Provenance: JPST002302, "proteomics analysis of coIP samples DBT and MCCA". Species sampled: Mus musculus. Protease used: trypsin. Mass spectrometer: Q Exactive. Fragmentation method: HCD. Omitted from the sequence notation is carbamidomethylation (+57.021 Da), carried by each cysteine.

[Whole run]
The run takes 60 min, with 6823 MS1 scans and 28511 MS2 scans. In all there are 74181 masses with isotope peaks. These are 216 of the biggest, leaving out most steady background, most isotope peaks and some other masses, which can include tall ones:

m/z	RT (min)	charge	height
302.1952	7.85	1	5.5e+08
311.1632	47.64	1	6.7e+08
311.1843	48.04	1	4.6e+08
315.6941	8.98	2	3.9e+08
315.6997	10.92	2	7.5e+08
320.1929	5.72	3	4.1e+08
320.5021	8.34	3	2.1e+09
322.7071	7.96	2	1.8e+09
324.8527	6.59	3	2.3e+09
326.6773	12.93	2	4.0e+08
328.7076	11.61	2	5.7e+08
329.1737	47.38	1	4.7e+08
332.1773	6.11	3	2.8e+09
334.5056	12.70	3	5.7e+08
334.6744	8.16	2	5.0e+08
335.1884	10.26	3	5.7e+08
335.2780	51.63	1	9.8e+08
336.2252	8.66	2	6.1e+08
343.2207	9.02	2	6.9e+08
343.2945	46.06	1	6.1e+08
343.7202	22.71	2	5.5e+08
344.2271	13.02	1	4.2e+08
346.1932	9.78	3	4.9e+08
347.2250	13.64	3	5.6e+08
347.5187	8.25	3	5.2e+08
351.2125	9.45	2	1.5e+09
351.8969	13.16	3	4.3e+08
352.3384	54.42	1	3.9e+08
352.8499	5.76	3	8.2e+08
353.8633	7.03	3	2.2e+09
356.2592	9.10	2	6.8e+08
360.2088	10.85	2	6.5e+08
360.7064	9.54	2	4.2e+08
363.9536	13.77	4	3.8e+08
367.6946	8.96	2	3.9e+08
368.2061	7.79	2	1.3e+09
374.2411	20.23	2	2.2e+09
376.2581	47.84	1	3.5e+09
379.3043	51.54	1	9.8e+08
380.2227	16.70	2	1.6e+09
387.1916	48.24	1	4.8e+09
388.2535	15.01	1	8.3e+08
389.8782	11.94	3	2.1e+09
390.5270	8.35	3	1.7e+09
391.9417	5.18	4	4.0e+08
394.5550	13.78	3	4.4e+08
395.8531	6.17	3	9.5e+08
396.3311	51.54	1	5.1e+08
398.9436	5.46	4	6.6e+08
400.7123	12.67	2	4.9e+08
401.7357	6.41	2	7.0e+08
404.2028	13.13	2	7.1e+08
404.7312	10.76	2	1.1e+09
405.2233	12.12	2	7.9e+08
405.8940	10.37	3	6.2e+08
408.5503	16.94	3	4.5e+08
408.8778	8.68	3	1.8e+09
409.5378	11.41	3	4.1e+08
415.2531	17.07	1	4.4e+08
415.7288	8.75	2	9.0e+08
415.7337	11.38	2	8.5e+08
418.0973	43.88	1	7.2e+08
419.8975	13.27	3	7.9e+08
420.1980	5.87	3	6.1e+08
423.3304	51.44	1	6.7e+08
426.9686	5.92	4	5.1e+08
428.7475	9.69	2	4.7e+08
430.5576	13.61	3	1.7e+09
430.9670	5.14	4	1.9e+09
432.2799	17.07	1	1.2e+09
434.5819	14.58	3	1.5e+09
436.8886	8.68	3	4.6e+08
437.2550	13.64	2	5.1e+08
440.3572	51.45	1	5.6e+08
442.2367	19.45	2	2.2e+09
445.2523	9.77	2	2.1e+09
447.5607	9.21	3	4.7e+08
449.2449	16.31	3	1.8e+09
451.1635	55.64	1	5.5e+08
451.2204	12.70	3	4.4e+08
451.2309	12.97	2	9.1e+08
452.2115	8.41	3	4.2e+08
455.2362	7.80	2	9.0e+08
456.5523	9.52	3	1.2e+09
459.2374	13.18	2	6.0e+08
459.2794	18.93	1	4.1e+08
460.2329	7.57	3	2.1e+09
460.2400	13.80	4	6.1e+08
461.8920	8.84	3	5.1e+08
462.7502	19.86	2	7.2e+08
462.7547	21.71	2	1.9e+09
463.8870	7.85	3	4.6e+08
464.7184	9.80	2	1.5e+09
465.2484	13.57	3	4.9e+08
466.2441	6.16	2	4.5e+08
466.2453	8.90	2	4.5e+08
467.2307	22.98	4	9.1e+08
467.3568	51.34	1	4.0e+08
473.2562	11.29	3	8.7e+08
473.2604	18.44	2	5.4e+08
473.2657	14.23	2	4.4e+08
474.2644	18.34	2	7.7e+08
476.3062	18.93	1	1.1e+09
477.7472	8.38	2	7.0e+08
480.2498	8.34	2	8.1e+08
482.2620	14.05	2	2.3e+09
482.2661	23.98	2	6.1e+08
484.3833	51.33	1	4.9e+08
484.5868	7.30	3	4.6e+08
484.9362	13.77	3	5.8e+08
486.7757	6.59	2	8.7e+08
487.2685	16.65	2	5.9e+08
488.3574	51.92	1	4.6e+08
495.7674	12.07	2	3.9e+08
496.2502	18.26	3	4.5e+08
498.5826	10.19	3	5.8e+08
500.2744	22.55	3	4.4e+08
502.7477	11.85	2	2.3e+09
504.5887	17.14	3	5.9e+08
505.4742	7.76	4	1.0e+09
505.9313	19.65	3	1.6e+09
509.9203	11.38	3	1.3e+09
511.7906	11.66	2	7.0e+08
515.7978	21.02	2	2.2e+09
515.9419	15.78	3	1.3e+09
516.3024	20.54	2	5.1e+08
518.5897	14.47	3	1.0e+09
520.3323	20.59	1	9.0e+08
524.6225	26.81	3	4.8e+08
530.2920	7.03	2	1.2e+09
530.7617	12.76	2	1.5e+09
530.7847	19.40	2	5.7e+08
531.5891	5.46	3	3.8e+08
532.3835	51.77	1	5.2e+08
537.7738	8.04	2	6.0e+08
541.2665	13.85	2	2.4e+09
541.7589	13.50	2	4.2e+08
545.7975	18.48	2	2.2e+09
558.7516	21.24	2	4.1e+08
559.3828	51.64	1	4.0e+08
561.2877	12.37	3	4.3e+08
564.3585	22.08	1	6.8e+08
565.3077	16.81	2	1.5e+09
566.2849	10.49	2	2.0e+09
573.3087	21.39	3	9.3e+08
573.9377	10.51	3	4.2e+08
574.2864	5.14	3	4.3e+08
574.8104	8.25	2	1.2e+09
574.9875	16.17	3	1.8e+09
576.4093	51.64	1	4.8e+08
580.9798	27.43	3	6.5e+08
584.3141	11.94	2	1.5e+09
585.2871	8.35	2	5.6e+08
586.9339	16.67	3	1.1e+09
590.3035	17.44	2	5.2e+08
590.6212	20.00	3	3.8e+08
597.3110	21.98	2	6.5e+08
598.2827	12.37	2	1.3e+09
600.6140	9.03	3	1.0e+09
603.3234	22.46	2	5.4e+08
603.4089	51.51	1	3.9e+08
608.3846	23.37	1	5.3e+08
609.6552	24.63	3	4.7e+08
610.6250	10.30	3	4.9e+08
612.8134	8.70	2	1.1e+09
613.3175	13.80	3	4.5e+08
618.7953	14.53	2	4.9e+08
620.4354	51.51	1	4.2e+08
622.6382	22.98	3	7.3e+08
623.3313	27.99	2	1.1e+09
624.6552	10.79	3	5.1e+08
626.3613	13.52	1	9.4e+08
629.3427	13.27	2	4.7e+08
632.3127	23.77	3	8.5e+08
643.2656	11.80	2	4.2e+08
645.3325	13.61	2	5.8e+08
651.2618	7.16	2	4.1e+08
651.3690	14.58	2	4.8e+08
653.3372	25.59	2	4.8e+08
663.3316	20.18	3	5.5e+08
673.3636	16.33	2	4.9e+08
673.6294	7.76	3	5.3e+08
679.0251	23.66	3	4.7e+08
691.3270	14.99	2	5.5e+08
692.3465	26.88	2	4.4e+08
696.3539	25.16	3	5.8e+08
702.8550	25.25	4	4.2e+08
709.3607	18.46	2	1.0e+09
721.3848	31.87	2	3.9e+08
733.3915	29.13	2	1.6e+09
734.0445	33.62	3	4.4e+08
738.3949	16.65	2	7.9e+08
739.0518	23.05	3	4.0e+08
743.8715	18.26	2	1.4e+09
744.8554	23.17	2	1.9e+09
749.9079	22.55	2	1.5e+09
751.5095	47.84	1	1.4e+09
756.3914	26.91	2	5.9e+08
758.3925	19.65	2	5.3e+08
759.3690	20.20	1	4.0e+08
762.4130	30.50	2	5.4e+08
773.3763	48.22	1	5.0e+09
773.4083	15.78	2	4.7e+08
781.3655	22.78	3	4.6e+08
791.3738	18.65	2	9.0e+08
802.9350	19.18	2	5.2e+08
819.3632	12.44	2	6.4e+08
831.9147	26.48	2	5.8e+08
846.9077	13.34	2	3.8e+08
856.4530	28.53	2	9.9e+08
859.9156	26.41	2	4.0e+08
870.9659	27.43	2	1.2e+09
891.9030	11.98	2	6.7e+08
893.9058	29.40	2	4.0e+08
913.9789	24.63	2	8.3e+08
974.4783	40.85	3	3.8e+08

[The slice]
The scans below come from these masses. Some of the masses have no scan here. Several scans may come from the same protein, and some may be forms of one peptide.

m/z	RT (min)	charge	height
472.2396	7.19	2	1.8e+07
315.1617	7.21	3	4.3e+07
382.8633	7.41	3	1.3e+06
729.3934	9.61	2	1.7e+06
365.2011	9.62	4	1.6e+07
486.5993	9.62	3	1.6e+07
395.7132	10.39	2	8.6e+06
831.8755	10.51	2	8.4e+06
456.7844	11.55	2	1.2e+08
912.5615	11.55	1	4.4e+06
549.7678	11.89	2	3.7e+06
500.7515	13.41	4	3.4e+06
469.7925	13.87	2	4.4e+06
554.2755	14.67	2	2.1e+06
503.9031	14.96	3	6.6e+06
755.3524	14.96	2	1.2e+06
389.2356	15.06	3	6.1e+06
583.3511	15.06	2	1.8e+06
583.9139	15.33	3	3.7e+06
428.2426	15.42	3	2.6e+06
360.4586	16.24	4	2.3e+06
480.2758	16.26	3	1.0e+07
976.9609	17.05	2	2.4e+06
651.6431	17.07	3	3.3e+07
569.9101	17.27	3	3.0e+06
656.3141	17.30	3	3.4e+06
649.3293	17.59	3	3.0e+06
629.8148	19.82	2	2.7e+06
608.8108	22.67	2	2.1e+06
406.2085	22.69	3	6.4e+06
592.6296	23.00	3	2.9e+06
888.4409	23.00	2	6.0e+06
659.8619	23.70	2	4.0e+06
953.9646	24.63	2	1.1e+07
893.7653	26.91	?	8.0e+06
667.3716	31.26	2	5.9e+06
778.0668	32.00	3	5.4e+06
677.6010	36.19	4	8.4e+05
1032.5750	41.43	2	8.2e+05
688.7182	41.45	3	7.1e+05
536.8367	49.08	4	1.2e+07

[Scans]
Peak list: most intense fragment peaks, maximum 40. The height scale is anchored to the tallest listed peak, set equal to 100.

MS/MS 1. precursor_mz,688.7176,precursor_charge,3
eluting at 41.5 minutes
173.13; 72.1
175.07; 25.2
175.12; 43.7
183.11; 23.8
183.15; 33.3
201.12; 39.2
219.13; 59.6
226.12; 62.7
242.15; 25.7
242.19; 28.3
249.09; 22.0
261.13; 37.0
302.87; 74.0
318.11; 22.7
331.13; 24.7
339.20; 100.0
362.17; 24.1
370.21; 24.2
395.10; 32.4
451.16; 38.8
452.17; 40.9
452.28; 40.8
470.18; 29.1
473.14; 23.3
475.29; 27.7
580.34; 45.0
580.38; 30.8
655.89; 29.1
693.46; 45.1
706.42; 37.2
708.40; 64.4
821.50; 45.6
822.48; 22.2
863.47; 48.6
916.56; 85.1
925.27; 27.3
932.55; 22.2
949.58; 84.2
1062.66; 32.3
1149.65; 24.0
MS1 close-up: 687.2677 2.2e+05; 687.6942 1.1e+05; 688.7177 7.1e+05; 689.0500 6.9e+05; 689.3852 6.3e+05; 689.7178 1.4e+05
Matched peaks:
m/z 219.13: y2 +SI
m/z 242.19: b2 +KI
m/z 580.38: b5 +PQI
m/z 693.46: b6 +L
m/z 949.58: b8 +QQ
m/z 475.29: b8++
m/z 1062.66: b9 +I
m/z 655.89: b11++ +FT
m/z 201.12: y2-H2O
m/z 932.55: b8-NH3
m/z 339.20: int IPQ
m/z 362.17: int TM(ox)L
m/z 370.21: int LQQ
m/z 452.28: int IPQI
m/z 580.34: int PQILQ
m/z 708.40: int PQILQQ
Likeliest peptide: KIPQILQQIFTSTM(ox)LSSI
Probability correct: 90%
Lower-ranked matches: none
Source protein: von Willebrand factor A domain-containing protein 8 (Vwa8, Q8CC88)

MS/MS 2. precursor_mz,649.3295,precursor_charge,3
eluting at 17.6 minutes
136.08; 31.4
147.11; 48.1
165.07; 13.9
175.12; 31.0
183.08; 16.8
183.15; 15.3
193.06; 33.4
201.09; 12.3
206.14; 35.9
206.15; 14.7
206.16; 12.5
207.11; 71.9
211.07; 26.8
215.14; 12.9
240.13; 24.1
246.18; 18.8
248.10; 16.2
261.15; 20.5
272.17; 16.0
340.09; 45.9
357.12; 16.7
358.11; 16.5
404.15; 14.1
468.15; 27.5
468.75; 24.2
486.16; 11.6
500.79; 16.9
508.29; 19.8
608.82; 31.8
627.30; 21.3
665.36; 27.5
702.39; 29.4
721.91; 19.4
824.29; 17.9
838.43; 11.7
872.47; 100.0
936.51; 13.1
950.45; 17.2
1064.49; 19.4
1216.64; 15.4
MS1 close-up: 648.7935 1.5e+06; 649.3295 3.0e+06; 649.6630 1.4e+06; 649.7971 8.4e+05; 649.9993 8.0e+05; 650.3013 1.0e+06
Matched peaks: nothing assigned
Likeliest peptide: unknown

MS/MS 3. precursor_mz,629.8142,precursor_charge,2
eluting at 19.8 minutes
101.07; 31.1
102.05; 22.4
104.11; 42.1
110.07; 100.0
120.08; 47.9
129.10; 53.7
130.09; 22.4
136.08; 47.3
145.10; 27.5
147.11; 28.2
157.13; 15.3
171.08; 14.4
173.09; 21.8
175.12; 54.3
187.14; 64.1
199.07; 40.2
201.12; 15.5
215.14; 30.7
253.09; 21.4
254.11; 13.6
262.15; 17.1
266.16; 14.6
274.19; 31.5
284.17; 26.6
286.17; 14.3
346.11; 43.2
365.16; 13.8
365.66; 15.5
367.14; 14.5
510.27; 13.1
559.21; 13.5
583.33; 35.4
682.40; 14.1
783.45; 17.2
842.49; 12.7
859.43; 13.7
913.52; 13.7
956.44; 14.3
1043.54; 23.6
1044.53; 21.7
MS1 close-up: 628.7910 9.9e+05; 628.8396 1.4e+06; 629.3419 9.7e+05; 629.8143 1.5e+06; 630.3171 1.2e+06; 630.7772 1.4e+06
Matched peaks:
m/z 147.11: y1 +K
m/z 284.17: y2 +H
m/z 842.49: y7
m/z 913.52: y8 +A
m/z 199.07: b2 +(+26)-DG
m/z 346.11: b3 +M(ox)
m/z 129.10: y1-H2O
m/z 130.09: y1-NH3
m/z 266.16: y2-H2O
m/z 171.08: a2
m/z 110.07: H immonium
m/z 120.08: F immonium
Likeliest peptide: (+26)-DGM(ox)AFNALIHK
Probability correct: 80%
Lower-ranked matches: none
Source protein: Spectrin beta chain, non-erythrocytic 1 (Sptbn1, Q62261), if the peptide is right

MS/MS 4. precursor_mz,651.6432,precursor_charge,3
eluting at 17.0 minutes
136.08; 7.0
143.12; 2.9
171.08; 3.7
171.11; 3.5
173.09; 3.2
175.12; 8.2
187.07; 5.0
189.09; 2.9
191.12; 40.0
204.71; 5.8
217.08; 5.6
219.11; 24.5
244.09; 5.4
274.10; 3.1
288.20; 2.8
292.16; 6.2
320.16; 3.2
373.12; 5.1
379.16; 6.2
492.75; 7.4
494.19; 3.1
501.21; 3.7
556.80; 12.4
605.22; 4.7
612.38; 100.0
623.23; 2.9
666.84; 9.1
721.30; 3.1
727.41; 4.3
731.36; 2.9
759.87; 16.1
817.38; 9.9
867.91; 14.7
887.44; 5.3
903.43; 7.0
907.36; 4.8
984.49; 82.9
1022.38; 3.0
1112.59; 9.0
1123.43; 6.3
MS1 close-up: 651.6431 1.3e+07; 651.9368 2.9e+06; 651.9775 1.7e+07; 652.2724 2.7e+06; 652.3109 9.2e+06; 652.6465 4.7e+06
Matched peaks:
m/z 175.12: y1 +R
m/z 288.20: y2 +I
m/z 612.38: y5 +PQV
m/z 727.41: y6 +D
m/z 887.44: y7 +C
m/z 984.49: y8 +P
m/z 492.75: y8++
m/z 1112.59: y9 +K
m/z 556.80: y9++
m/z 666.84: y11++ +GY
m/z 731.36: y12++ +E
m/z 759.87: y13++ +G
m/z 817.38: y14++ +D
m/z 867.91: y15++ +T
m/z 903.43: y16++ +A
m/z 219.11: b2 +FA
m/z 320.16: b3 +T
m/z 191.12: a2
m/z 292.16: a3
m/z 173.09: int AT
m/z 187.07: int GE
m/z 189.09: int TD-CO
m/z 217.08: int TD
m/z 244.09: int GEG
m/z 274.10: int TDG
m/z 373.12: int PCD
m/z 501.21: int KPCD
m/z 136.08: Y immonium
Likeliest peptide: FATDGEGYKPCDPQVIR
Probability correct: 99%
Lower-ranked matches: none
Source protein: Spectrin beta chain, non-erythrocytic 1 (Sptbn1, Q62261)

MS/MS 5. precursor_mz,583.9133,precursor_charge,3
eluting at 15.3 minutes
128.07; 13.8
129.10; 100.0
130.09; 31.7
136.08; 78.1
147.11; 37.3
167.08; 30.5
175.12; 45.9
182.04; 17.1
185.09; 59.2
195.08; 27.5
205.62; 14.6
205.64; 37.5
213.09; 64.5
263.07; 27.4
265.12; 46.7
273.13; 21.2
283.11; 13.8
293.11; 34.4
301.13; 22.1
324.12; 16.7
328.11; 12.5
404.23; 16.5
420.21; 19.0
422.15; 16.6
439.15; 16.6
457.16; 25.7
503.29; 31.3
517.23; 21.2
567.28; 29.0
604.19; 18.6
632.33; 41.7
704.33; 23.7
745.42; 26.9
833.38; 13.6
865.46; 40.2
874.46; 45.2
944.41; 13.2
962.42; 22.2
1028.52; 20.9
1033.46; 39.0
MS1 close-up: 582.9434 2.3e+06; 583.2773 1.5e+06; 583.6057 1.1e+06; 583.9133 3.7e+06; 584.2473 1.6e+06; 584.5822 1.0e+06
Matched peaks:
m/z 147.11: y1 +K
m/z 420.21: y4 +GSE
m/z 567.28: y5 +F
m/z 704.33: y6 +H
m/z 833.38: y7 +E
m/z 962.42: y8 +E
m/z 1033.46: y9 +A
m/z 517.23: y9++
m/z 213.09: b2 +(+26)-EG
m/z 457.16: b4 +ED
m/z 604.19: b5 +M(ox)
m/z 129.10: y1-H2O
m/z 130.09: y1-NH3
m/z 944.41: y8-H2O
m/z 195.08: b2-H2O
m/z 324.12: b3-H2O
m/z 439.15: b4-H2O
m/z 128.07: a1
m/z 185.09: a2
Likeliest peptide: (+26)-EGEDM(ox)IAEEHFGSEK
Probability correct: 80%
Lower-ranked matches: none
Source protein: Spectrin beta chain, non-erythrocytic 1 (Sptbn1, Q62261), if the peptide is right

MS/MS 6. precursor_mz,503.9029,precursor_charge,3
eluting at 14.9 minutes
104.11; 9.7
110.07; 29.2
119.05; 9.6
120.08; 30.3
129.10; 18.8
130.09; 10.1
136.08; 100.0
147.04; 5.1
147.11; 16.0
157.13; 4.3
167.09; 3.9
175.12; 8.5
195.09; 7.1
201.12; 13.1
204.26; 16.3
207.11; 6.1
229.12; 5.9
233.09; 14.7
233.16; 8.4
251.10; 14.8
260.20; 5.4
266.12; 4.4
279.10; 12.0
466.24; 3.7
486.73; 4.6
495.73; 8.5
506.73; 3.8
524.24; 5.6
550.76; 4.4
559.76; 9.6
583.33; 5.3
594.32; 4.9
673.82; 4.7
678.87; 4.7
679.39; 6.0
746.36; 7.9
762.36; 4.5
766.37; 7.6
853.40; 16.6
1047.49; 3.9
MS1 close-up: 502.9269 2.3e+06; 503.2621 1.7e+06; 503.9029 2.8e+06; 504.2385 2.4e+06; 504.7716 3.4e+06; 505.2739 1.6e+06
Matched peaks:
m/z 147.11: y1 +K
m/z 260.20: y2 +I
m/z 594.32: y5 +GYN
m/z 766.37: y7 +GD
m/z 853.40: y8 +S
m/z 495.73: y9++ +H
m/z 1047.49: y10 +G
m/z 524.24: y10++
m/z 559.76: y11++ +A
m/z 673.82: y13++ +DI
m/z 279.10: b2 +YD
m/z 129.10: y1-H2O
m/z 130.09: y1-NH3
m/z 486.73: y9-H2O++
m/z 550.76: y11-H2O++
m/z 251.10: a2
m/z 167.09: int GH-CO
m/z 195.09: int GH
m/z 201.12: int DI-CO
m/z 229.12: int DI
m/z 266.12: int AGH
m/z 110.07: H immonium
m/z 136.08: Y immonium
Likeliest peptide: YDIAGHSGDGYNIK
Probability correct: 99%
Lower-ranked matches: none
Source protein: von Willebrand factor A domain-containing protein 8 (Vwa8, Q8CC88)

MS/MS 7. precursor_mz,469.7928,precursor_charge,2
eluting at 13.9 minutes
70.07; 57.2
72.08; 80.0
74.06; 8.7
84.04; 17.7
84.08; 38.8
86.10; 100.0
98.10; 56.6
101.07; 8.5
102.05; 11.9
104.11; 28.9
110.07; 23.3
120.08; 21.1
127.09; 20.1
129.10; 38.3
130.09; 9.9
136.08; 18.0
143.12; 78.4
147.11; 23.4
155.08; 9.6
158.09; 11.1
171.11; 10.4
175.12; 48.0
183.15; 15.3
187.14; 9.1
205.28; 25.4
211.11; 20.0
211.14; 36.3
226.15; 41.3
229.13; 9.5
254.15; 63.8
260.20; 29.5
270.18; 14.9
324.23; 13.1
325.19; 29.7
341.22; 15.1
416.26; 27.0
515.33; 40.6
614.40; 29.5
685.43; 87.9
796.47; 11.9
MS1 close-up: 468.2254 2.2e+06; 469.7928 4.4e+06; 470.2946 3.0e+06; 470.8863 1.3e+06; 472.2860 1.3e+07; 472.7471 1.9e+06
Matched peaks:
m/z 175.12: y1 +R
m/z 416.26: y4 +AVA
m/z 515.33: y5 +V
m/z 614.40: y6 +V
m/z 685.43: y7 +A
m/z 254.15: b2 +(+26)-VQ
m/z 325.19: b3 +A
m/z 158.09: y1-NH3
m/z 229.13: y2-NH3
m/z 796.47: y8-NH3
m/z 98.10: a1
m/z 226.15: a2
m/z 143.12: int AV-CO
m/z 171.11: int AV
m/z 270.18: int AVV
m/z 341.22: int AVVA
m/z 72.08: V immonium
m/z 84.04: Q-NH3 immonium
m/z 101.07: Q immonium
Likeliest peptide: (+26)-VQAVVAVAR
Probability correct: 85%
Lower-ranked matches: none
Source protein: Spectrin beta chain, non-erythrocytic 1 (Sptbn1, Q62261)

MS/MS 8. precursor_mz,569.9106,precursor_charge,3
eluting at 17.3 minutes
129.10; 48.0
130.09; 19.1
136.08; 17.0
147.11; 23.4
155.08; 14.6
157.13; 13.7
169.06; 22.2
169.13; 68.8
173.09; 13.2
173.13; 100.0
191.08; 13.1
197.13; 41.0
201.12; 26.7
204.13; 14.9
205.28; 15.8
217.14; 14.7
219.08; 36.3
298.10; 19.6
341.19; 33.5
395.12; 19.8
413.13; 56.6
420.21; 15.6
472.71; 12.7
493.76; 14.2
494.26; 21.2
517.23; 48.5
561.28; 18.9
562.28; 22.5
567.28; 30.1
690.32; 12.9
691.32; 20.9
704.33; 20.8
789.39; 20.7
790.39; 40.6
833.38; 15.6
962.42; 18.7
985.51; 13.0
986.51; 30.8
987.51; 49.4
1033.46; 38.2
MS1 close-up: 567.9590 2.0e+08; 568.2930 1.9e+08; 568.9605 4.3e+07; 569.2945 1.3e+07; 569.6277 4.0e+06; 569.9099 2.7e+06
Matched peaks:
m/z 147.11: y1 +K
m/z 420.21: y4 +GSE
m/z 567.28: y5 +F
m/z 704.33: y6 +H
m/z 833.38: y7 +E
m/z 962.42: y8 +E
m/z 1033.46: y9 +A
m/z 517.23: y9++
m/z 129.10: y1-H2O
m/z 130.09: y1-NH3
m/z 173.09: y3-H2O++
m/z 472.71: y8-H2O++
m/z 169.06: b2-H2O
m/z 298.10: b3-H2O
m/z 413.13: b4-H2O
Likeliest peptide: EGEDMIAEEHFGSEK
Probability correct: 99%
Lower-ranked matches: none
Source protein: Spectrin beta chain, non-erythrocytic 1 (Sptbn1, Q62261)

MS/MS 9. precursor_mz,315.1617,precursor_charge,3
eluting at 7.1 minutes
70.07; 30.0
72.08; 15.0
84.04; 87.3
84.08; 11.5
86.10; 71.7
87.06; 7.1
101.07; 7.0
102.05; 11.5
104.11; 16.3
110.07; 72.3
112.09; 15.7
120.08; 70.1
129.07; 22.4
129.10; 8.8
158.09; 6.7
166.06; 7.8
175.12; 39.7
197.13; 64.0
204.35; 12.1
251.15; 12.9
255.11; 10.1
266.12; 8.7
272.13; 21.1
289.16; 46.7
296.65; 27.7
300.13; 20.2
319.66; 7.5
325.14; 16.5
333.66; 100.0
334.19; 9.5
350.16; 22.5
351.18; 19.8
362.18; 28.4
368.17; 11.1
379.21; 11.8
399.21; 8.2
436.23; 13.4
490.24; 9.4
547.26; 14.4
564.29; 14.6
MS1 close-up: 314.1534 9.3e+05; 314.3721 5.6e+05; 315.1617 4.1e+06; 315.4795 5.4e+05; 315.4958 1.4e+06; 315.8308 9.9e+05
Matched peaks:
m/z 175.12: y1 +R
m/z 289.16: y2 +N
m/z 436.23: y3 +F
m/z 564.29: y4 +Q
m/z 351.18: y5++ +H
m/z 158.09: y1-NH3
m/z 272.13: y2-NH3
m/z 547.26: y4-NH3
m/z 399.21: y6-NH3++
m/z 362.18: b3-H2O
m/z 490.24: b4-H2O
m/z 102.05: a1
m/z 251.15: int IH
m/z 266.12: int HQ
m/z 379.21: int IHQ
m/z 84.04: E-H2O immonium
m/z 86.10: L/I immonium
m/z 87.06: N immonium
m/z 101.07: Q immonium
m/z 110.07: H immonium
m/z 112.09: R-NH3 immonium
m/z 120.08: F immonium
Likeliest peptide: EIHQFNR
Probability correct: 99%
Lower-ranked matches: none
Source protein: Spectrin beta chain, non-erythrocytic 1 (Sptbn1, Q62261)

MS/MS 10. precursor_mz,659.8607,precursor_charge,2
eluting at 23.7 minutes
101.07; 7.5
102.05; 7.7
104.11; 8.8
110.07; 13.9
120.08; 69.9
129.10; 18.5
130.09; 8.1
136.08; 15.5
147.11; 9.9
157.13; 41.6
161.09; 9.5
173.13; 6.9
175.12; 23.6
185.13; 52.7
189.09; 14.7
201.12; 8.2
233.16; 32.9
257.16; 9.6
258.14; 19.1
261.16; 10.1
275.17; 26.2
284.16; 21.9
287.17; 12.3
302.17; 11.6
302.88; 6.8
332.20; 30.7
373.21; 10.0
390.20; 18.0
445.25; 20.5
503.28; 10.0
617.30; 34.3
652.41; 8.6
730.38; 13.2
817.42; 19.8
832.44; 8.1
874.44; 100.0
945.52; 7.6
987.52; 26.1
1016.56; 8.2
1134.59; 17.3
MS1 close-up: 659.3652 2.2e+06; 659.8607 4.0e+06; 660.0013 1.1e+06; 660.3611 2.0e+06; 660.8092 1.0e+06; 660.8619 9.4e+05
Matched peaks:
m/z 175.12: y1 +R
m/z 445.25: y4 +QAA
m/z 617.30: y6 +GD
m/z 730.38: y7 +L
m/z 817.42: y8 +S
m/z 874.44: y9 +G
m/z 987.52: y10 +I
m/z 1134.59: y11 +F
m/z 185.13: b2 +AI
m/z 332.20: b3 +F
m/z 157.13: a2
m/z 173.13: int SL-CO
m/z 201.12: int SL
m/z 233.16: int IF-CO
m/z 258.14: int IGS
m/z 261.16: int IF
m/z 101.07: Q immonium
m/z 120.08: F immonium
Likeliest peptide: AIFIGSLGDQAAR
Probability correct: 99%
Lower-ranked matches: none
Source protein: von Willebrand factor A domain-containing protein 8 (Vwa8, Q8CC88)

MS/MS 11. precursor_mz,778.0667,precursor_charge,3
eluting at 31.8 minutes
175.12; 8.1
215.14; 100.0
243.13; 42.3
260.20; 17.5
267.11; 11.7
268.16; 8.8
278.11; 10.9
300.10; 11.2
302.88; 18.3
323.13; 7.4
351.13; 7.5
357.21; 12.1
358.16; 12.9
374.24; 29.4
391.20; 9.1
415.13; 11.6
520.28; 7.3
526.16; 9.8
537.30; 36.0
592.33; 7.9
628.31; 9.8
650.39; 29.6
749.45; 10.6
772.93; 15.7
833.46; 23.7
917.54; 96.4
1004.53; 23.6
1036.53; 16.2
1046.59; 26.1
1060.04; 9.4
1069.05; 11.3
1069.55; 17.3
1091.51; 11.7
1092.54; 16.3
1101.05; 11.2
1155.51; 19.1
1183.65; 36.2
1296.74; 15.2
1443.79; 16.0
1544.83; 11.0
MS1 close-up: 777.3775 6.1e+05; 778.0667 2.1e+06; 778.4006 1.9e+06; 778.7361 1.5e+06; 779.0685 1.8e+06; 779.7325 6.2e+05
Matched peaks:
m/z 260.20: y2 +LK
m/z 374.24: y3 +N
m/z 537.30: y4 +Y
m/z 650.39: y5 +L
m/z 749.45: y6 +V
m/z 917.54: y8 +PA
m/z 1046.59: y9 +E
m/z 243.13: b2 +IE
m/z 358.16: b3 +D
m/z 357.21: y3-NH3
m/z 520.28: y4-NH3
m/z 215.14: a2
m/z 268.16: int PAV
m/z 278.11: int YN
m/z 391.20: int LYN
Likeliest peptide: IEDMAM(ox)LTHLNEPAVLYNLK isolated at M+1
Probability correct: 55%
Lower-ranked matches: IEDM(ox)AMLTHLNEPAVLYNLK isolated at M+1 [30%]
The doubt is over which residue is modified.
Source protein: Myosin-3 (Myh3, P13541)

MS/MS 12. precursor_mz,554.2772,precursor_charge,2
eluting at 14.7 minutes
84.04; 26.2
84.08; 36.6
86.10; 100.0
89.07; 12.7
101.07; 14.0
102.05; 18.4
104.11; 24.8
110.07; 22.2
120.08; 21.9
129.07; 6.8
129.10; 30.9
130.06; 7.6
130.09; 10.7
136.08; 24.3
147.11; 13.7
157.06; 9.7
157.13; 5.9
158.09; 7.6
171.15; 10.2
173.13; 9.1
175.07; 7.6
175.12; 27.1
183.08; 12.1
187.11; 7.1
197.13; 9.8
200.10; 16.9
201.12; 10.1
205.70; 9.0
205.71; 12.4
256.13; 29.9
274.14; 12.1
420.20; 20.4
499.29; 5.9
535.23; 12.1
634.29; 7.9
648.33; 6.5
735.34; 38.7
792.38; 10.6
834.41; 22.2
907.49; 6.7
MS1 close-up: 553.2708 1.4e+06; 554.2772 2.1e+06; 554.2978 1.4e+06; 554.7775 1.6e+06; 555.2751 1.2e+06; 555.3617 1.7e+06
Matched peaks:
m/z 175.12: y1 +R
m/z 420.20: y4 +MGG
m/z 535.23: y5 +D
m/z 634.29: y6 +V
m/z 735.34: y7 +T
m/z 834.41: y8 +V
m/z 175.07: b2 +SS
m/z 274.14: b3 +V
m/z 158.09: y1-NH3
m/z 157.06: b2-H2O
m/z 256.13: b3-H2O
Likeliest peptide: SSVVTVDMGGR
Probability correct: 99%
Lower-ranked matches: none
Source protein: von Willebrand factor A domain-containing protein 8 (Vwa8, Q8CC88)

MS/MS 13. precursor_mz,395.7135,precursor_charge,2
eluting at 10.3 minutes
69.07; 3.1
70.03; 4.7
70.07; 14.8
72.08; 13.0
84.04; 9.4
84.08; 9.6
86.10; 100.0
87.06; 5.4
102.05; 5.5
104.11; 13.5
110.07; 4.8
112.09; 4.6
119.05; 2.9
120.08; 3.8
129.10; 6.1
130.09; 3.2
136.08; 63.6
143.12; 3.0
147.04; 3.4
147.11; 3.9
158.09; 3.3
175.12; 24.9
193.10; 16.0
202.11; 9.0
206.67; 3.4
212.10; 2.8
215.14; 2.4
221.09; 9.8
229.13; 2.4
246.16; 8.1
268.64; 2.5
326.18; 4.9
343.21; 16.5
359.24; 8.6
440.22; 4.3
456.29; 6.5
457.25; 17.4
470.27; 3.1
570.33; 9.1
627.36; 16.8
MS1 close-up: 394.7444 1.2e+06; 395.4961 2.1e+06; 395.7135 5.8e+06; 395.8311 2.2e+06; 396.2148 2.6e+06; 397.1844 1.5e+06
Matched peaks:
m/z 175.12: y1 +R
m/z 246.16: y2 +A
m/z 343.21: y3 +P
m/z 457.25: y4 +N
m/z 229.13: y4++
m/z 570.33: y5 +I
m/z 627.36: y6 +G
m/z 221.09: b2 +YG
m/z 158.09: y1-NH3
m/z 326.18: y3-NH3
m/z 440.22: y4-NH3
m/z 193.10: a2
m/z 212.10: int NP
m/z 70.07: P immonium
m/z 86.10: L/I immonium
m/z 87.06: N immonium
m/z 112.09: R-NH3 immonium
m/z 136.08: Y immonium
Likeliest peptide: YGINPAR
Probability correct: 99%
Lower-ranked matches: none
Source protein: von Willebrand factor A domain-containing protein 8 (Vwa8, Q8CC88)

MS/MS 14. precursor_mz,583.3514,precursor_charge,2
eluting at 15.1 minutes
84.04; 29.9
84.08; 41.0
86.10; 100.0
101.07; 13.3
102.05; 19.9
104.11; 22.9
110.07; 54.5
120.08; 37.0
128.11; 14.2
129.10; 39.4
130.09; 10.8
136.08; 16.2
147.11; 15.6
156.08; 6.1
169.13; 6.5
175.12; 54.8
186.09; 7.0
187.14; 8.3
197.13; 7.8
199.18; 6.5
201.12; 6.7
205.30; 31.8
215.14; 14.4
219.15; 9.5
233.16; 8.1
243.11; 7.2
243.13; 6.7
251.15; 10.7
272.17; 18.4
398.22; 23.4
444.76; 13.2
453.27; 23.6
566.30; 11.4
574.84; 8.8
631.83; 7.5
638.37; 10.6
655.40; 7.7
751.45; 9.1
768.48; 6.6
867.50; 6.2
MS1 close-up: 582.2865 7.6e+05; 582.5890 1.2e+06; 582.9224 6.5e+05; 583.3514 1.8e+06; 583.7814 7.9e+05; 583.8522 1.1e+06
Matched peaks:
m/z 175.12: y1 +R
m/z 272.17: y2 +P
m/z 655.40: y5 +LNR
m/z 768.48: y6 +L
m/z 453.27: y7++ +H
m/z 398.22: b3 +FLH
m/z 638.37: y5-NH3
m/z 751.45: y6-NH3
m/z 444.76: y7-NH3++
m/z 233.16: a2
m/z 574.84: precursor-NH3++
m/z 251.15: int LH
m/z 86.10: L/I immonium
m/z 110.07: H immonium
m/z 120.08: F immonium
Likeliest peptide: FLHLLNRPR
Probability correct: 98%
Lower-ranked matches: none
Source protein: von Willebrand factor A domain-containing protein 8 (Vwa8, Q8CC88)

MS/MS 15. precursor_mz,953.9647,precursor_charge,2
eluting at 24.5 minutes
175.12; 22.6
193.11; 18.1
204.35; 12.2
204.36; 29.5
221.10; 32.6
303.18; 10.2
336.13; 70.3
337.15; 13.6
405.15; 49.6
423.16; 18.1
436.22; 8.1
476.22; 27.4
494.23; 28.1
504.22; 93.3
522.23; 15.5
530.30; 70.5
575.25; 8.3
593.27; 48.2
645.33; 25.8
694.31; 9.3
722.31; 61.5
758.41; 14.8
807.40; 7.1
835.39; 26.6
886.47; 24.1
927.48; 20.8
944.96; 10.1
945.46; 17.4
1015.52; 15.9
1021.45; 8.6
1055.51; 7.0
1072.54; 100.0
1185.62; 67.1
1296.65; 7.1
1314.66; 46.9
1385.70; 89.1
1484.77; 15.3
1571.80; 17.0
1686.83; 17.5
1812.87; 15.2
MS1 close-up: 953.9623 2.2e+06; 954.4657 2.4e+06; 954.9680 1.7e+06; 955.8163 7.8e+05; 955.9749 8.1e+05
Matched peaks: nothing assigned
Likeliest peptide: not identified

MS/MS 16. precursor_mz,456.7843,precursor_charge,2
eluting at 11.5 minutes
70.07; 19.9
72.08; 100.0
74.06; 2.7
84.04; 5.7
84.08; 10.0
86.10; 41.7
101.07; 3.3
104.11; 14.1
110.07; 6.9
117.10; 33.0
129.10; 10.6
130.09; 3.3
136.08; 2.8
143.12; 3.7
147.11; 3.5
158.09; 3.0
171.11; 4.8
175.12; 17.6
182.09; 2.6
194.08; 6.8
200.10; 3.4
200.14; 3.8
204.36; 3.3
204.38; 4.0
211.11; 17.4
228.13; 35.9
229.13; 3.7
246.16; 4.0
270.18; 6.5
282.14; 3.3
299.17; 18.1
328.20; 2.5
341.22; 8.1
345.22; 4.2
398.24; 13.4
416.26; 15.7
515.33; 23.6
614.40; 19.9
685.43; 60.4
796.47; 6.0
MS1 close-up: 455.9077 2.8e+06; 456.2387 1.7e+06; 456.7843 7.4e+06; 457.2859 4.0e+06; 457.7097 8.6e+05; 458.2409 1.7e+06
Against scan 7, this peptide measures about 26.02 Da lighter. Recurring here: scan 7's y1, y4, y5, y6 and y7. Shifted by that mass: that scan's b2 to 228.13, b3 to 299.17.
Matched peaks:
m/z 175.12: y1 +R
m/z 246.16: y2 +A
m/z 345.22: y3 +V
m/z 416.26: y4 +A
m/z 515.33: y5 +V
m/z 614.40: y6 +V
m/z 685.43: y7 +A
m/z 228.13: b2 +VQ
m/z 299.17: b3 +A
m/z 158.09: y1-NH3
m/z 229.13: y2-NH3
m/z 328.20: y3-NH3
m/z 796.47: y8-NH3
m/z 211.11: b2-NH3
m/z 282.14: b3-NH3
m/z 200.14: a2
m/z 143.12: int AV-CO
m/z 171.11: int AV
m/z 200.10: int QA
m/z 270.18: int AVV
m/z 341.22: int AVVA
m/z 72.08: V immonium
m/z 84.04: Q-NH3 immonium
m/z 101.07: Q immonium
Likeliest peptide: VQAVVAVAR
Probability correct: 99%
Lower-ranked matches: none
Source protein: Spectrin beta chain, non-erythrocytic 1 (Sptbn1, Q62261)

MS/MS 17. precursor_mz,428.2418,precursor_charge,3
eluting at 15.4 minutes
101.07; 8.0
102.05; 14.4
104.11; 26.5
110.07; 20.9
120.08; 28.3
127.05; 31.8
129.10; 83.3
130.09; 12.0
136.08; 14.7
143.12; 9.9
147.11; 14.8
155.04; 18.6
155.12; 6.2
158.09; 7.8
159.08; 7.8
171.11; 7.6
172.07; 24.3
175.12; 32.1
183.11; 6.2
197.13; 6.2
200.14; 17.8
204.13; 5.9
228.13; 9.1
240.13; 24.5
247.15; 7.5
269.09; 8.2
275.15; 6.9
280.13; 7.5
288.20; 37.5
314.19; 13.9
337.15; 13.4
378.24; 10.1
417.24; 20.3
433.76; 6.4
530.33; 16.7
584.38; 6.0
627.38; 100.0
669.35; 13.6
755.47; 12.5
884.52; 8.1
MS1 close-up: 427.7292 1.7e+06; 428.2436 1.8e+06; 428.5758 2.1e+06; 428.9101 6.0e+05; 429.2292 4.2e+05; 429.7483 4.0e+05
Matched peaks:
m/z 175.12: y1 +R
m/z 288.20: y2 +L
m/z 417.24: y3 +E
m/z 530.33: y4 +L
m/z 627.38: y5 +P
m/z 314.19: y5++
m/z 755.47: y6 +K
m/z 378.24: y6++
m/z 884.52: y7 +E
m/z 172.07: b2 +GN
m/z 158.09: y1-NH3
m/z 433.76: y7-H2O++
m/z 155.04: b2-NH3
m/z 269.09: b3-NH3
m/z 200.14: int NL-CO
m/z 228.13: int NL
m/z 102.05: E immonium
Likeliest peptide: GNNLEKPLELR
Probability correct: 99%
Lower-ranked matches: none
Source protein: Desmoglein-2 (Dsg2, O55111)

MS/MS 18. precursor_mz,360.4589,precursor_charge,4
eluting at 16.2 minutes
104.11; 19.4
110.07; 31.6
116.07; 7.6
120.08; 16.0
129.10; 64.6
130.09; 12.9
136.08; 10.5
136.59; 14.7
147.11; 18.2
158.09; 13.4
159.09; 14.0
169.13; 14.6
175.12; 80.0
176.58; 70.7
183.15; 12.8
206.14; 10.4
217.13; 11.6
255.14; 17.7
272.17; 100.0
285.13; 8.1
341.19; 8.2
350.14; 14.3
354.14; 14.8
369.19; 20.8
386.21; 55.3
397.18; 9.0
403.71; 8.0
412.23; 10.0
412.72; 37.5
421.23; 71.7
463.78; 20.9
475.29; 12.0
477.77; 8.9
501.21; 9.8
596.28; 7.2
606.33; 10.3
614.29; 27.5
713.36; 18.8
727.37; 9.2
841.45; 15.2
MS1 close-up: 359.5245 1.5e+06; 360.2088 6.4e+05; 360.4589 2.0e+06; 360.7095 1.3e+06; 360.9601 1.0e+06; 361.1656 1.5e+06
Matched peaks:
m/z 175.12: y1 +R
m/z 272.17: y2 +P
m/z 136.59: y2++
m/z 386.21: y3 +N
m/z 606.33: y10++
m/z 841.45: b7
m/z 421.23: b7++
m/z 477.77: b8++ +L
m/z 158.09: y1-NH3
m/z 255.14: y2-NH3
m/z 369.19: y3-NH3
m/z 412.23: b7-H2O++
m/z 412.72: b7-NH3++
m/z 285.13: int FH
m/z 354.14: int HTD
m/z 501.21: int FHTD
m/z 110.07: H immonium
m/z 120.08: F immonium
Likeliest peptide: KVLFHTDLVNPR
Probability correct: 99%
Lower-ranked matches: none
Source protein: Nidogen-2 (Nid2, O88322)

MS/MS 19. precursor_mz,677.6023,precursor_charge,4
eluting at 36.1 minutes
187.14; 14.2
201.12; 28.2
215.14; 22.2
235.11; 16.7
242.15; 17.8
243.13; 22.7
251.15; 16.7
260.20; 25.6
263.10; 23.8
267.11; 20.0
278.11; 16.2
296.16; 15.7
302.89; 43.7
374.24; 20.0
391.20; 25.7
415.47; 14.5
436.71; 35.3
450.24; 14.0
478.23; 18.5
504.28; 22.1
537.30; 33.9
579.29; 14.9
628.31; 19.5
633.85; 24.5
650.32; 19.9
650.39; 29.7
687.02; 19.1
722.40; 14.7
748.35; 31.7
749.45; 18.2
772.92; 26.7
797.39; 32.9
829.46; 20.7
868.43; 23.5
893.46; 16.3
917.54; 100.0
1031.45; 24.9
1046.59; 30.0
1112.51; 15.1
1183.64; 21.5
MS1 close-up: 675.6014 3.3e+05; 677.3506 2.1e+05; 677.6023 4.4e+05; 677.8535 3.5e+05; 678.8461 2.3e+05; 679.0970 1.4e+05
Matched peaks:
m/z 260.20: y2 +LK
m/z 374.24: y3 +N
m/z 537.30: y4 +Y
m/z 650.39: y5 +L
m/z 749.45: y6 +V
m/z 917.54: y8 +PA
m/z 1046.59: y9 +E
m/z 263.10: b2 +FD
m/z 391.20: b3 +K
m/z 504.28: b4 +I
m/z 748.35: b6 +ED
m/z 235.11: a2
m/z 187.14: int LT-CO
m/z 215.14: int LT
m/z 243.13: int IE
m/z 251.15: int HL
m/z 278.11: int YN
Likeliest peptide: FDKIEDMAMLTHLNEPAVLYNLK isolated at M+2
Probability correct: 85%
Lower-ranked matches: none
Source protein: Myosin-3 (Myh3, P13541)

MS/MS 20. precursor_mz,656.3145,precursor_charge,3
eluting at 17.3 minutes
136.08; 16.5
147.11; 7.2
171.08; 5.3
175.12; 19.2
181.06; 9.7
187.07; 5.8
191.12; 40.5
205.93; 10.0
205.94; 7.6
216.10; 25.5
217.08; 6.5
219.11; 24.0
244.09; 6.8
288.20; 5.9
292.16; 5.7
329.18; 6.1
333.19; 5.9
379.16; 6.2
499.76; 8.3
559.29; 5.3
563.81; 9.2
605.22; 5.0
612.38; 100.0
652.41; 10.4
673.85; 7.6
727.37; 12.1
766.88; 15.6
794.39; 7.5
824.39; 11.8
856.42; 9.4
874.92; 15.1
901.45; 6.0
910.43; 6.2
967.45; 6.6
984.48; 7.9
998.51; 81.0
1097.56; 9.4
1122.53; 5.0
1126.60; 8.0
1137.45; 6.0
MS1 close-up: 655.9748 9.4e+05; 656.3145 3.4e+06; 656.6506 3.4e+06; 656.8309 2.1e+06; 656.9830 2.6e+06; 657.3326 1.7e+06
Matched peaks: nothing assigned
Likeliest peptide: no confident match

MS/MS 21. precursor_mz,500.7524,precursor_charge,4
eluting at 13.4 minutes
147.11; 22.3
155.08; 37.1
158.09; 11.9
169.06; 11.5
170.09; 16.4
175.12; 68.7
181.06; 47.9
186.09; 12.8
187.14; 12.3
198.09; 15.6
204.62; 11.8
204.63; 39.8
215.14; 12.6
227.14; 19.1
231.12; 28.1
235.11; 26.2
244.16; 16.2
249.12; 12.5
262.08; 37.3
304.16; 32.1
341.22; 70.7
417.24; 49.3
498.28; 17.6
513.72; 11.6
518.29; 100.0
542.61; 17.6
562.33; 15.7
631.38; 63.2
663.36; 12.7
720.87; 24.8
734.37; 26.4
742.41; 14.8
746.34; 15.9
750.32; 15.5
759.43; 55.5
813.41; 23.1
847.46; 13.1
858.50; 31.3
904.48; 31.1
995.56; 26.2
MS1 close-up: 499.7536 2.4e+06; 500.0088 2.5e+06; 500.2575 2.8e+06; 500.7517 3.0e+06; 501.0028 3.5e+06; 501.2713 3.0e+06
Matched peaks:
m/z 175.12: y1 +R
m/z 304.16: y2 +E
m/z 417.24: y3 +I
m/z 518.29: y4 +T
m/z 631.38: y5 +I
m/z 759.43: y6 +Q
m/z 858.50: y7 +V
m/z 995.56: y8 +H
m/z 498.28: y8++
m/z 562.33: y9++ +K
m/z 663.36: y11++ +SD
m/z 720.87: y12++ +D
m/z 813.41: y14++ +GQ
m/z 542.61: y14+++
m/z 262.08: b2 +NM(ox)
m/z 158.09: y1-NH3
m/z 742.41: y6-NH3
m/z 198.09: b2-CH4SO
m/z 186.09: int GQ
m/z 187.14: int IT-CO
m/z 215.14: int IT
m/z 341.22: int VQI
Likeliest peptide: NM(ox)IGQDSDKHVQITIER
Probability correct: 99%
Lower-ranked matches: none
Source protein: von Willebrand factor A domain-containing protein 8 (Vwa8, Q8CC88)

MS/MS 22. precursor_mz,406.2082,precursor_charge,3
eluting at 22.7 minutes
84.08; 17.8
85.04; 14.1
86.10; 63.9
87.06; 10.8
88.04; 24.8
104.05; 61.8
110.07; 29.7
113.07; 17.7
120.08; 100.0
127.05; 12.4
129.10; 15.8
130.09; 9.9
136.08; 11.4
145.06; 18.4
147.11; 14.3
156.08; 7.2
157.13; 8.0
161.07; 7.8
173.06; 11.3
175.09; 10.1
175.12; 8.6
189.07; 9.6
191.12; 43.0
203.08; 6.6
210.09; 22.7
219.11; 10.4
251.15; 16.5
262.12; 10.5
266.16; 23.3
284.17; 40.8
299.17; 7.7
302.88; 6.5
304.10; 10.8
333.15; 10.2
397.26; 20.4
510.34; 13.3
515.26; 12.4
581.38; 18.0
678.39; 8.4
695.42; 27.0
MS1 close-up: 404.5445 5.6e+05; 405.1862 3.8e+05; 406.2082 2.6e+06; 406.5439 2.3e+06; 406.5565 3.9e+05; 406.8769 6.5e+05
Matched peaks:
m/z 147.11: y1 +K
m/z 284.17: y2 +H
m/z 397.26: y3 +I
m/z 510.34: y4 +L
m/z 581.38: y5 +A
m/z 695.42: y6 +N
m/z 173.06: b2 +DG
m/z 304.10: b3 +M
m/z 129.10: y1-H2O
m/z 130.09: y1-NH3
m/z 266.16: y2-H2O
m/z 678.39: y6-NH3
m/z 88.04: a1
m/z 145.06: a2
m/z 161.07: int GM-CO
m/z 175.09: int MA-CO
m/z 189.07: int GM
m/z 191.12: int AF-CO
m/z 203.08: int MA
m/z 219.11: int AF
m/z 251.15: int IH
m/z 262.12: int FN
m/z 299.17: int NAL
m/z 333.15: int AFN
m/z 84.08: K-NH3 immonium
m/z 86.10: L/I immonium
m/z 87.06: N immonium
m/z 104.05: M immonium
m/z 110.07: H immonium
m/z 120.08: F immonium
Likeliest peptide: DGMAFNALIHK
Probability correct: 99%
Lower-ranked matches: none
Source protein: Spectrin beta chain, non-erythrocytic 1 (Sptbn1, Q62261)

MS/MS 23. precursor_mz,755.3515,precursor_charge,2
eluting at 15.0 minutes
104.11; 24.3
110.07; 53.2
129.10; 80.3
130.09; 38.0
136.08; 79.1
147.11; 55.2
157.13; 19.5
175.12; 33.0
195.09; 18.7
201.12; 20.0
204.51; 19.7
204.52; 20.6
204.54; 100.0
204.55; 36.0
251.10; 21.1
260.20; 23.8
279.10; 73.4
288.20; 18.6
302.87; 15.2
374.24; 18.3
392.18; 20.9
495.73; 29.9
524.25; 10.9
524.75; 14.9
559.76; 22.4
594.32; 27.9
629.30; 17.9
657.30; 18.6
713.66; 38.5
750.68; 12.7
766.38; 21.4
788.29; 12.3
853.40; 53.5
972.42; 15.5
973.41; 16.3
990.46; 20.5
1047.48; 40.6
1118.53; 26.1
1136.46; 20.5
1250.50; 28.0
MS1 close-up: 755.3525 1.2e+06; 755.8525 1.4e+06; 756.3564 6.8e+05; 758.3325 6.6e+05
Same neutral mass as scan 6, at another charge and at about the same time. Shared peaks include scan 6's y2, y5, y7, y8, y9++, y10, y10++ and y11++.
Matched peaks:
m/z 147.11: y1 +K
m/z 260.20: y2 +I
m/z 374.24: y3 +N
m/z 594.32: y5 +GY
m/z 766.38: y7 +GD
m/z 853.40: y8 +S
m/z 990.46: y9 +H
m/z 495.73: y9++
m/z 1047.48: y10 +G
m/z 524.25: y10++
m/z 1118.53: y11 +A
m/z 559.76: y11++
m/z 279.10: b2 +YD
m/z 392.18: b3 +I
m/z 657.30: b6 +AGH
m/z 1136.46: b11
m/z 1250.50: b12 +N
m/z 129.10: y1-H2O
m/z 130.09: y1-NH3
m/z 251.10: a2
m/z 629.30: a6
m/z 195.09: int GH
m/z 110.07: H immonium
m/z 136.08: Y immonium
Likeliest peptide: YDIAGHSGDGYNIK
Probability correct: 99%
Lower-ranked matches: none
Source protein: von Willebrand factor A domain-containing protein 8 (Vwa8, Q8CC88)

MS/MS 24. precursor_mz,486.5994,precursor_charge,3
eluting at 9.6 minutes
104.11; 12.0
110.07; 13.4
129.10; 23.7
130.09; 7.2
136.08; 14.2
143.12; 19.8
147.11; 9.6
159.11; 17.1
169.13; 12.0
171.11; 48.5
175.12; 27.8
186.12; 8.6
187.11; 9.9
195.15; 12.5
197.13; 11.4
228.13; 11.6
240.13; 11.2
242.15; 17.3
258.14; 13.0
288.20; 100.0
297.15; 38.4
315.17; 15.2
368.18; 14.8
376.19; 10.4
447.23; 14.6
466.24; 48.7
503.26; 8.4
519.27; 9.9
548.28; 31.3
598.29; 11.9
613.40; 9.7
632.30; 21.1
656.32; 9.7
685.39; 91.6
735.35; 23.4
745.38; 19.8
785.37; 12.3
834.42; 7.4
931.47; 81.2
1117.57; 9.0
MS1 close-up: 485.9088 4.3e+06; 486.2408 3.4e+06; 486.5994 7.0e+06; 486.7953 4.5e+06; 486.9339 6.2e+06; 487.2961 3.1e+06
Matched peaks:
m/z 147.11: y1 +K
m/z 598.29: y5
m/z 735.35: y6 +H
m/z 368.18: y6++
m/z 834.42: y7 +V
m/z 931.47: y8 +P
m/z 466.24: y8++
m/z 1117.57: y10 +SV
m/z 171.11: b2 +IG
m/z 242.15: b3 +A
m/z 129.10: y1-H2O
m/z 130.09: y1-NH3
m/z 258.14: y2-H2O
m/z 143.12: a2
m/z 228.13: int GAV
m/z 315.17: int GAVS
m/z 519.27: int PVHNA
m/z 656.32: int PVHNAH
m/z 110.07: H immonium
Likeliest peptide: IGAVSVPVHNAHEK
Probability correct: 99%
Lower-ranked matches: none
Source protein: von Willebrand factor A domain-containing protein 8 (Vwa8, Q8CC88)

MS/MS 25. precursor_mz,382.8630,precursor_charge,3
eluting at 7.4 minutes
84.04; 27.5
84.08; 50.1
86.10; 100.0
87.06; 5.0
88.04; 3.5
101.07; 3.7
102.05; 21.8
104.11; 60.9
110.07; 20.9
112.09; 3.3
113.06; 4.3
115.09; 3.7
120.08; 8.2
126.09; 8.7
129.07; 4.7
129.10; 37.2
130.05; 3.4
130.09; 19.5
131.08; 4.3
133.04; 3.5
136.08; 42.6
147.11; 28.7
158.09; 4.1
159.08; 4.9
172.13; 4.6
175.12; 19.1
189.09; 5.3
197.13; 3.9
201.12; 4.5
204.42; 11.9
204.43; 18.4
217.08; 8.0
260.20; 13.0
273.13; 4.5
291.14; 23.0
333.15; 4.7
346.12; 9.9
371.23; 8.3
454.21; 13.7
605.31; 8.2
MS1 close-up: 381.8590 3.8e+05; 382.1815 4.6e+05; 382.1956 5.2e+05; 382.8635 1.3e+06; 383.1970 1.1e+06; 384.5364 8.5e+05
Matched peaks:
m/z 147.11: y1 +K
m/z 260.20: y2 +I
m/z 605.31: y5 +SEE
m/z 129.10: y1-H2O
m/z 130.09: y1-NH3
m/z 371.23: y3-H2O
m/z 291.14: b2-NH3
m/z 454.21: b3-NH3
m/z 131.08: int AS-CO
m/z 159.08: int AS
m/z 189.09: int SE-CO
m/z 217.08: int SE
m/z 346.12: int SEE
m/z 84.04: E-H2O immonium
m/z 84.08: K-NH3 immonium
m/z 86.10: L/I immonium
m/z 102.05: E immonium
m/z 110.07: H immonium
m/z 126.09: K(ac)-NH3 immonium
m/z 136.08: Y immonium
Likeliest peptide: K(ac)HYASEEIK
Probability correct: 15%
Lower-ranked matches: (ac)-KHYASEEIK [15%]
The doubt is over which residue is modified.
Source protein: Spectrin beta chain, non-erythrocytic 1 (Sptbn1, Q62261), if the peptide is right

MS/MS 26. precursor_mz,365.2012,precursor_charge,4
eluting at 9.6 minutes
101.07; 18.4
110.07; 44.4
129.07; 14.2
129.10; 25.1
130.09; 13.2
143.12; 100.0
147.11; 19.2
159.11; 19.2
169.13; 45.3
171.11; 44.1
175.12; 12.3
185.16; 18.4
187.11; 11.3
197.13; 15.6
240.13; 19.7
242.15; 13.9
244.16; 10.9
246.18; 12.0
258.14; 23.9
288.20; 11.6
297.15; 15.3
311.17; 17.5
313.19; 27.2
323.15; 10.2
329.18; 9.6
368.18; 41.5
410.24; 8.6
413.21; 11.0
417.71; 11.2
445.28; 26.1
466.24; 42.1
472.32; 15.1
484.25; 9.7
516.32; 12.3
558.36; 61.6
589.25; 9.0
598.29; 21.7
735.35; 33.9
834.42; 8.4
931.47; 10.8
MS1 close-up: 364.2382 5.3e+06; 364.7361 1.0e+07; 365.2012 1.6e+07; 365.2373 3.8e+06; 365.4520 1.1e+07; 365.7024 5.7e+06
The same neutral mass as scan 24, in a different charge state and at about the same time. Recurring here: that scan's b3, y1, y5, y6, y6++, y7, y8 and y8++.
Matched peaks:
m/z 147.11: y1 +K
m/z 413.21: y3 +HE
m/z 484.25: y4 +A
m/z 598.29: y5 +N
m/z 735.35: y6 +H
m/z 368.18: y6++
m/z 834.42: y7 +V
m/z 417.71: y7++
m/z 931.47: y8 +P
m/z 466.24: y8++
m/z 171.11: b2 +IG
m/z 242.15: b3 +A
m/z 129.10: y1-H2O
m/z 130.09: y1-NH3
m/z 258.14: y2-H2O
m/z 410.24: b5-H2O
m/z 143.12: a2
m/z 101.07: int GA-CO
m/z 129.07: int GA
m/z 159.11: int VS-CO
m/z 169.13: int VP-CO
m/z 187.11: int VS
m/z 197.13: int VP
m/z 323.15: int HNA
m/z 110.07: H immonium
Likeliest peptide: IGAVSVPVHNAHEK
Probability correct: 98%
Lower-ranked matches: none
Source protein: von Willebrand factor A domain-containing protein 8 (Vwa8, Q8CC88)

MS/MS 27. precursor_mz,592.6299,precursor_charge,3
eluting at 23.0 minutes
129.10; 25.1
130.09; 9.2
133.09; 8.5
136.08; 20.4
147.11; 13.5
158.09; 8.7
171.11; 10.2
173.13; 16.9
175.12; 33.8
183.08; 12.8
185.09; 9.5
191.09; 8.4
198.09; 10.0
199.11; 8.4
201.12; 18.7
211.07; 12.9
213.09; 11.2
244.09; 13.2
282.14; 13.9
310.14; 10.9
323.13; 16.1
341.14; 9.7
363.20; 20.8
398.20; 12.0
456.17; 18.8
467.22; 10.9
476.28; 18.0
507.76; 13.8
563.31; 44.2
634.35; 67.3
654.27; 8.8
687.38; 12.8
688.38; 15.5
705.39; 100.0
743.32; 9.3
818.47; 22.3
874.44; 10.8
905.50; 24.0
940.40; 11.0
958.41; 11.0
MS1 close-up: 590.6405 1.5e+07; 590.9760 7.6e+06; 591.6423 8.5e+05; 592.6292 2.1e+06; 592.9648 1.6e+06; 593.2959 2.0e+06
Matched peaks:
m/z 175.12: y1 +R
m/z 363.20: y3 +ST
m/z 476.28: y4 +L
m/z 563.31: y5 +S
m/z 634.35: y6 +A
m/z 705.39: y7 +A
m/z 818.47: y8 +L
m/z 905.50: y9 +S
m/z 743.32: b7
m/z 958.41: b9 +QS
m/z 158.09: y1-NH3
m/z 687.38: y7-H2O
m/z 213.09: b2-H2O
m/z 341.14: b3-H2O
m/z 456.17: b4-H2O
m/z 654.27: b6-H2O
m/z 940.40: b9-H2O
m/z 171.11: int PT-CO
m/z 173.13: int SL-CO
m/z 199.11: int PT
m/z 201.12: int SL
m/z 244.09: int QD
m/z 398.20: int PTAQ
Likeliest peptide: ETQDPTAQSLAASLSTR
Probability correct: 99%
Lower-ranked matches: none
Source protein: von Willebrand factor A domain-containing protein 8 (Vwa8, Q8CC88)

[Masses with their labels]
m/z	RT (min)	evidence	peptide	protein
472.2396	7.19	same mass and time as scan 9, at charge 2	EIHQFNR	Sptbn1
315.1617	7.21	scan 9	EIHQFNR	Sptbn1
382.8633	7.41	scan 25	K(ac)HYASEEIK (only a guess)	Sptbn1, if the peptide is right
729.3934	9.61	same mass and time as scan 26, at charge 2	IGAVSVPVHNAHEK	Vwa8
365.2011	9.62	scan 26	IGAVSVPVHNAHEK	Vwa8
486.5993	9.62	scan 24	IGAVSVPVHNAHEK	Vwa8
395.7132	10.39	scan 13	YGINPAR	Vwa8
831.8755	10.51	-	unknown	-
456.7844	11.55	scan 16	VQAVVAVAR	Sptbn1
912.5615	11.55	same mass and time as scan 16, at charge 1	VQAVVAVAR	Sptbn1
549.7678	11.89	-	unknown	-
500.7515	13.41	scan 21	NM(ox)IGQDSDKHVQITIER	Vwa8
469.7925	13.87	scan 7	(+26)-VQAVVAVAR	Sptbn1
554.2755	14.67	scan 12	SSVVTVDMGGR	Vwa8
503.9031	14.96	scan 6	YDIAGHSGDGYNIK	Vwa8
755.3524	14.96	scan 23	YDIAGHSGDGYNIK	Vwa8
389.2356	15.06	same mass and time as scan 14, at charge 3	FLHLLNRPR	Vwa8
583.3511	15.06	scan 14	FLHLLNRPR	Vwa8
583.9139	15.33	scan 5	(+26)-EGEDM(ox)IAEEHFGSEK (uncertain)	Sptbn1, if the peptide is right
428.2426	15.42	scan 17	GNNLEKPLELR	Dsg2
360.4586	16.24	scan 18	KVLFHTDLVNPR	Nid2
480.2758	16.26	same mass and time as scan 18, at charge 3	KVLFHTDLVNPR	Nid2
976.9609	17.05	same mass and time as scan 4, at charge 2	FATDGEGYKPCDPQVIR	Sptbn1
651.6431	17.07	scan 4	FATDGEGYKPCDPQVIR	Sptbn1
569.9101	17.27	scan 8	EGEDMIAEEHFGSEK	Sptbn1
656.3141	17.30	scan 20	unknown	-
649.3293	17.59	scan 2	unknown	-
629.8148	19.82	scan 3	(+26)-DGM(ox)AFNALIHK (uncertain)	Sptbn1, if the peptide is right
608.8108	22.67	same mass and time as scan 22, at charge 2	DGMAFNALIHK	Sptbn1
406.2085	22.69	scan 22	DGMAFNALIHK	Sptbn1
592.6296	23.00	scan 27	ETQDPTAQSLAASLSTR	Vwa8
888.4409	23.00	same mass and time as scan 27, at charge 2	ETQDPTAQSLAASLSTR	Vwa8
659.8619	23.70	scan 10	AIFIGSLGDQAAR	Vwa8
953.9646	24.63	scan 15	unknown	-
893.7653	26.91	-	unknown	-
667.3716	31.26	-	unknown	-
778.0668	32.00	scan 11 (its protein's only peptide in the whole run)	IEDMAM(ox)LTHLNEPAVLYNLK isolated at M+1 (site uncertain)	Myh3 (rests on one peptide)
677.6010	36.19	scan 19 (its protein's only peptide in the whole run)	FDKIEDMAMLTHLNEPAVLYNLK isolated at M+2	Myh3 (rests on one peptide)
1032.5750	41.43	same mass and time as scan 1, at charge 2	KIPQILQQIFTSTM(ox)LSSI	Vwa8
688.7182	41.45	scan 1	KIPQILQQIFTSTM(ox)LSSI	Vwa8
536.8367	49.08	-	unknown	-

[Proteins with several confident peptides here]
- Scans 1, 6, 10, 12, 13, 14, 21, 23, 24, 26 and 27: 9 peptides of von Willebrand factor A domain-containing protein 8 (Vwa8, Q8CC88). These scans cover residues 643-659, 732-745, 793-801, 1496-1506, 1526-1542, 1758-1771, 1837-1843, 1858-1870 and 1888-1905 of its 1905 residues.
- Scans 4, 7, 8, 9, 16 and 22: 5 peptides of Spectrin beta chain, non-erythrocytic 1 (Sptbn1, Q62261). These scans cover residues 204-214, 478-486, 594-610, 700-714 and 1486-1492 of its 2363 residues. Scans 3, 5 and 25 may belong here too.
- Scans 11 and 19: 2 peptides of Myosin-3 (Myh3, P13541). These scans cover residues 85-107 of its 1940 residues.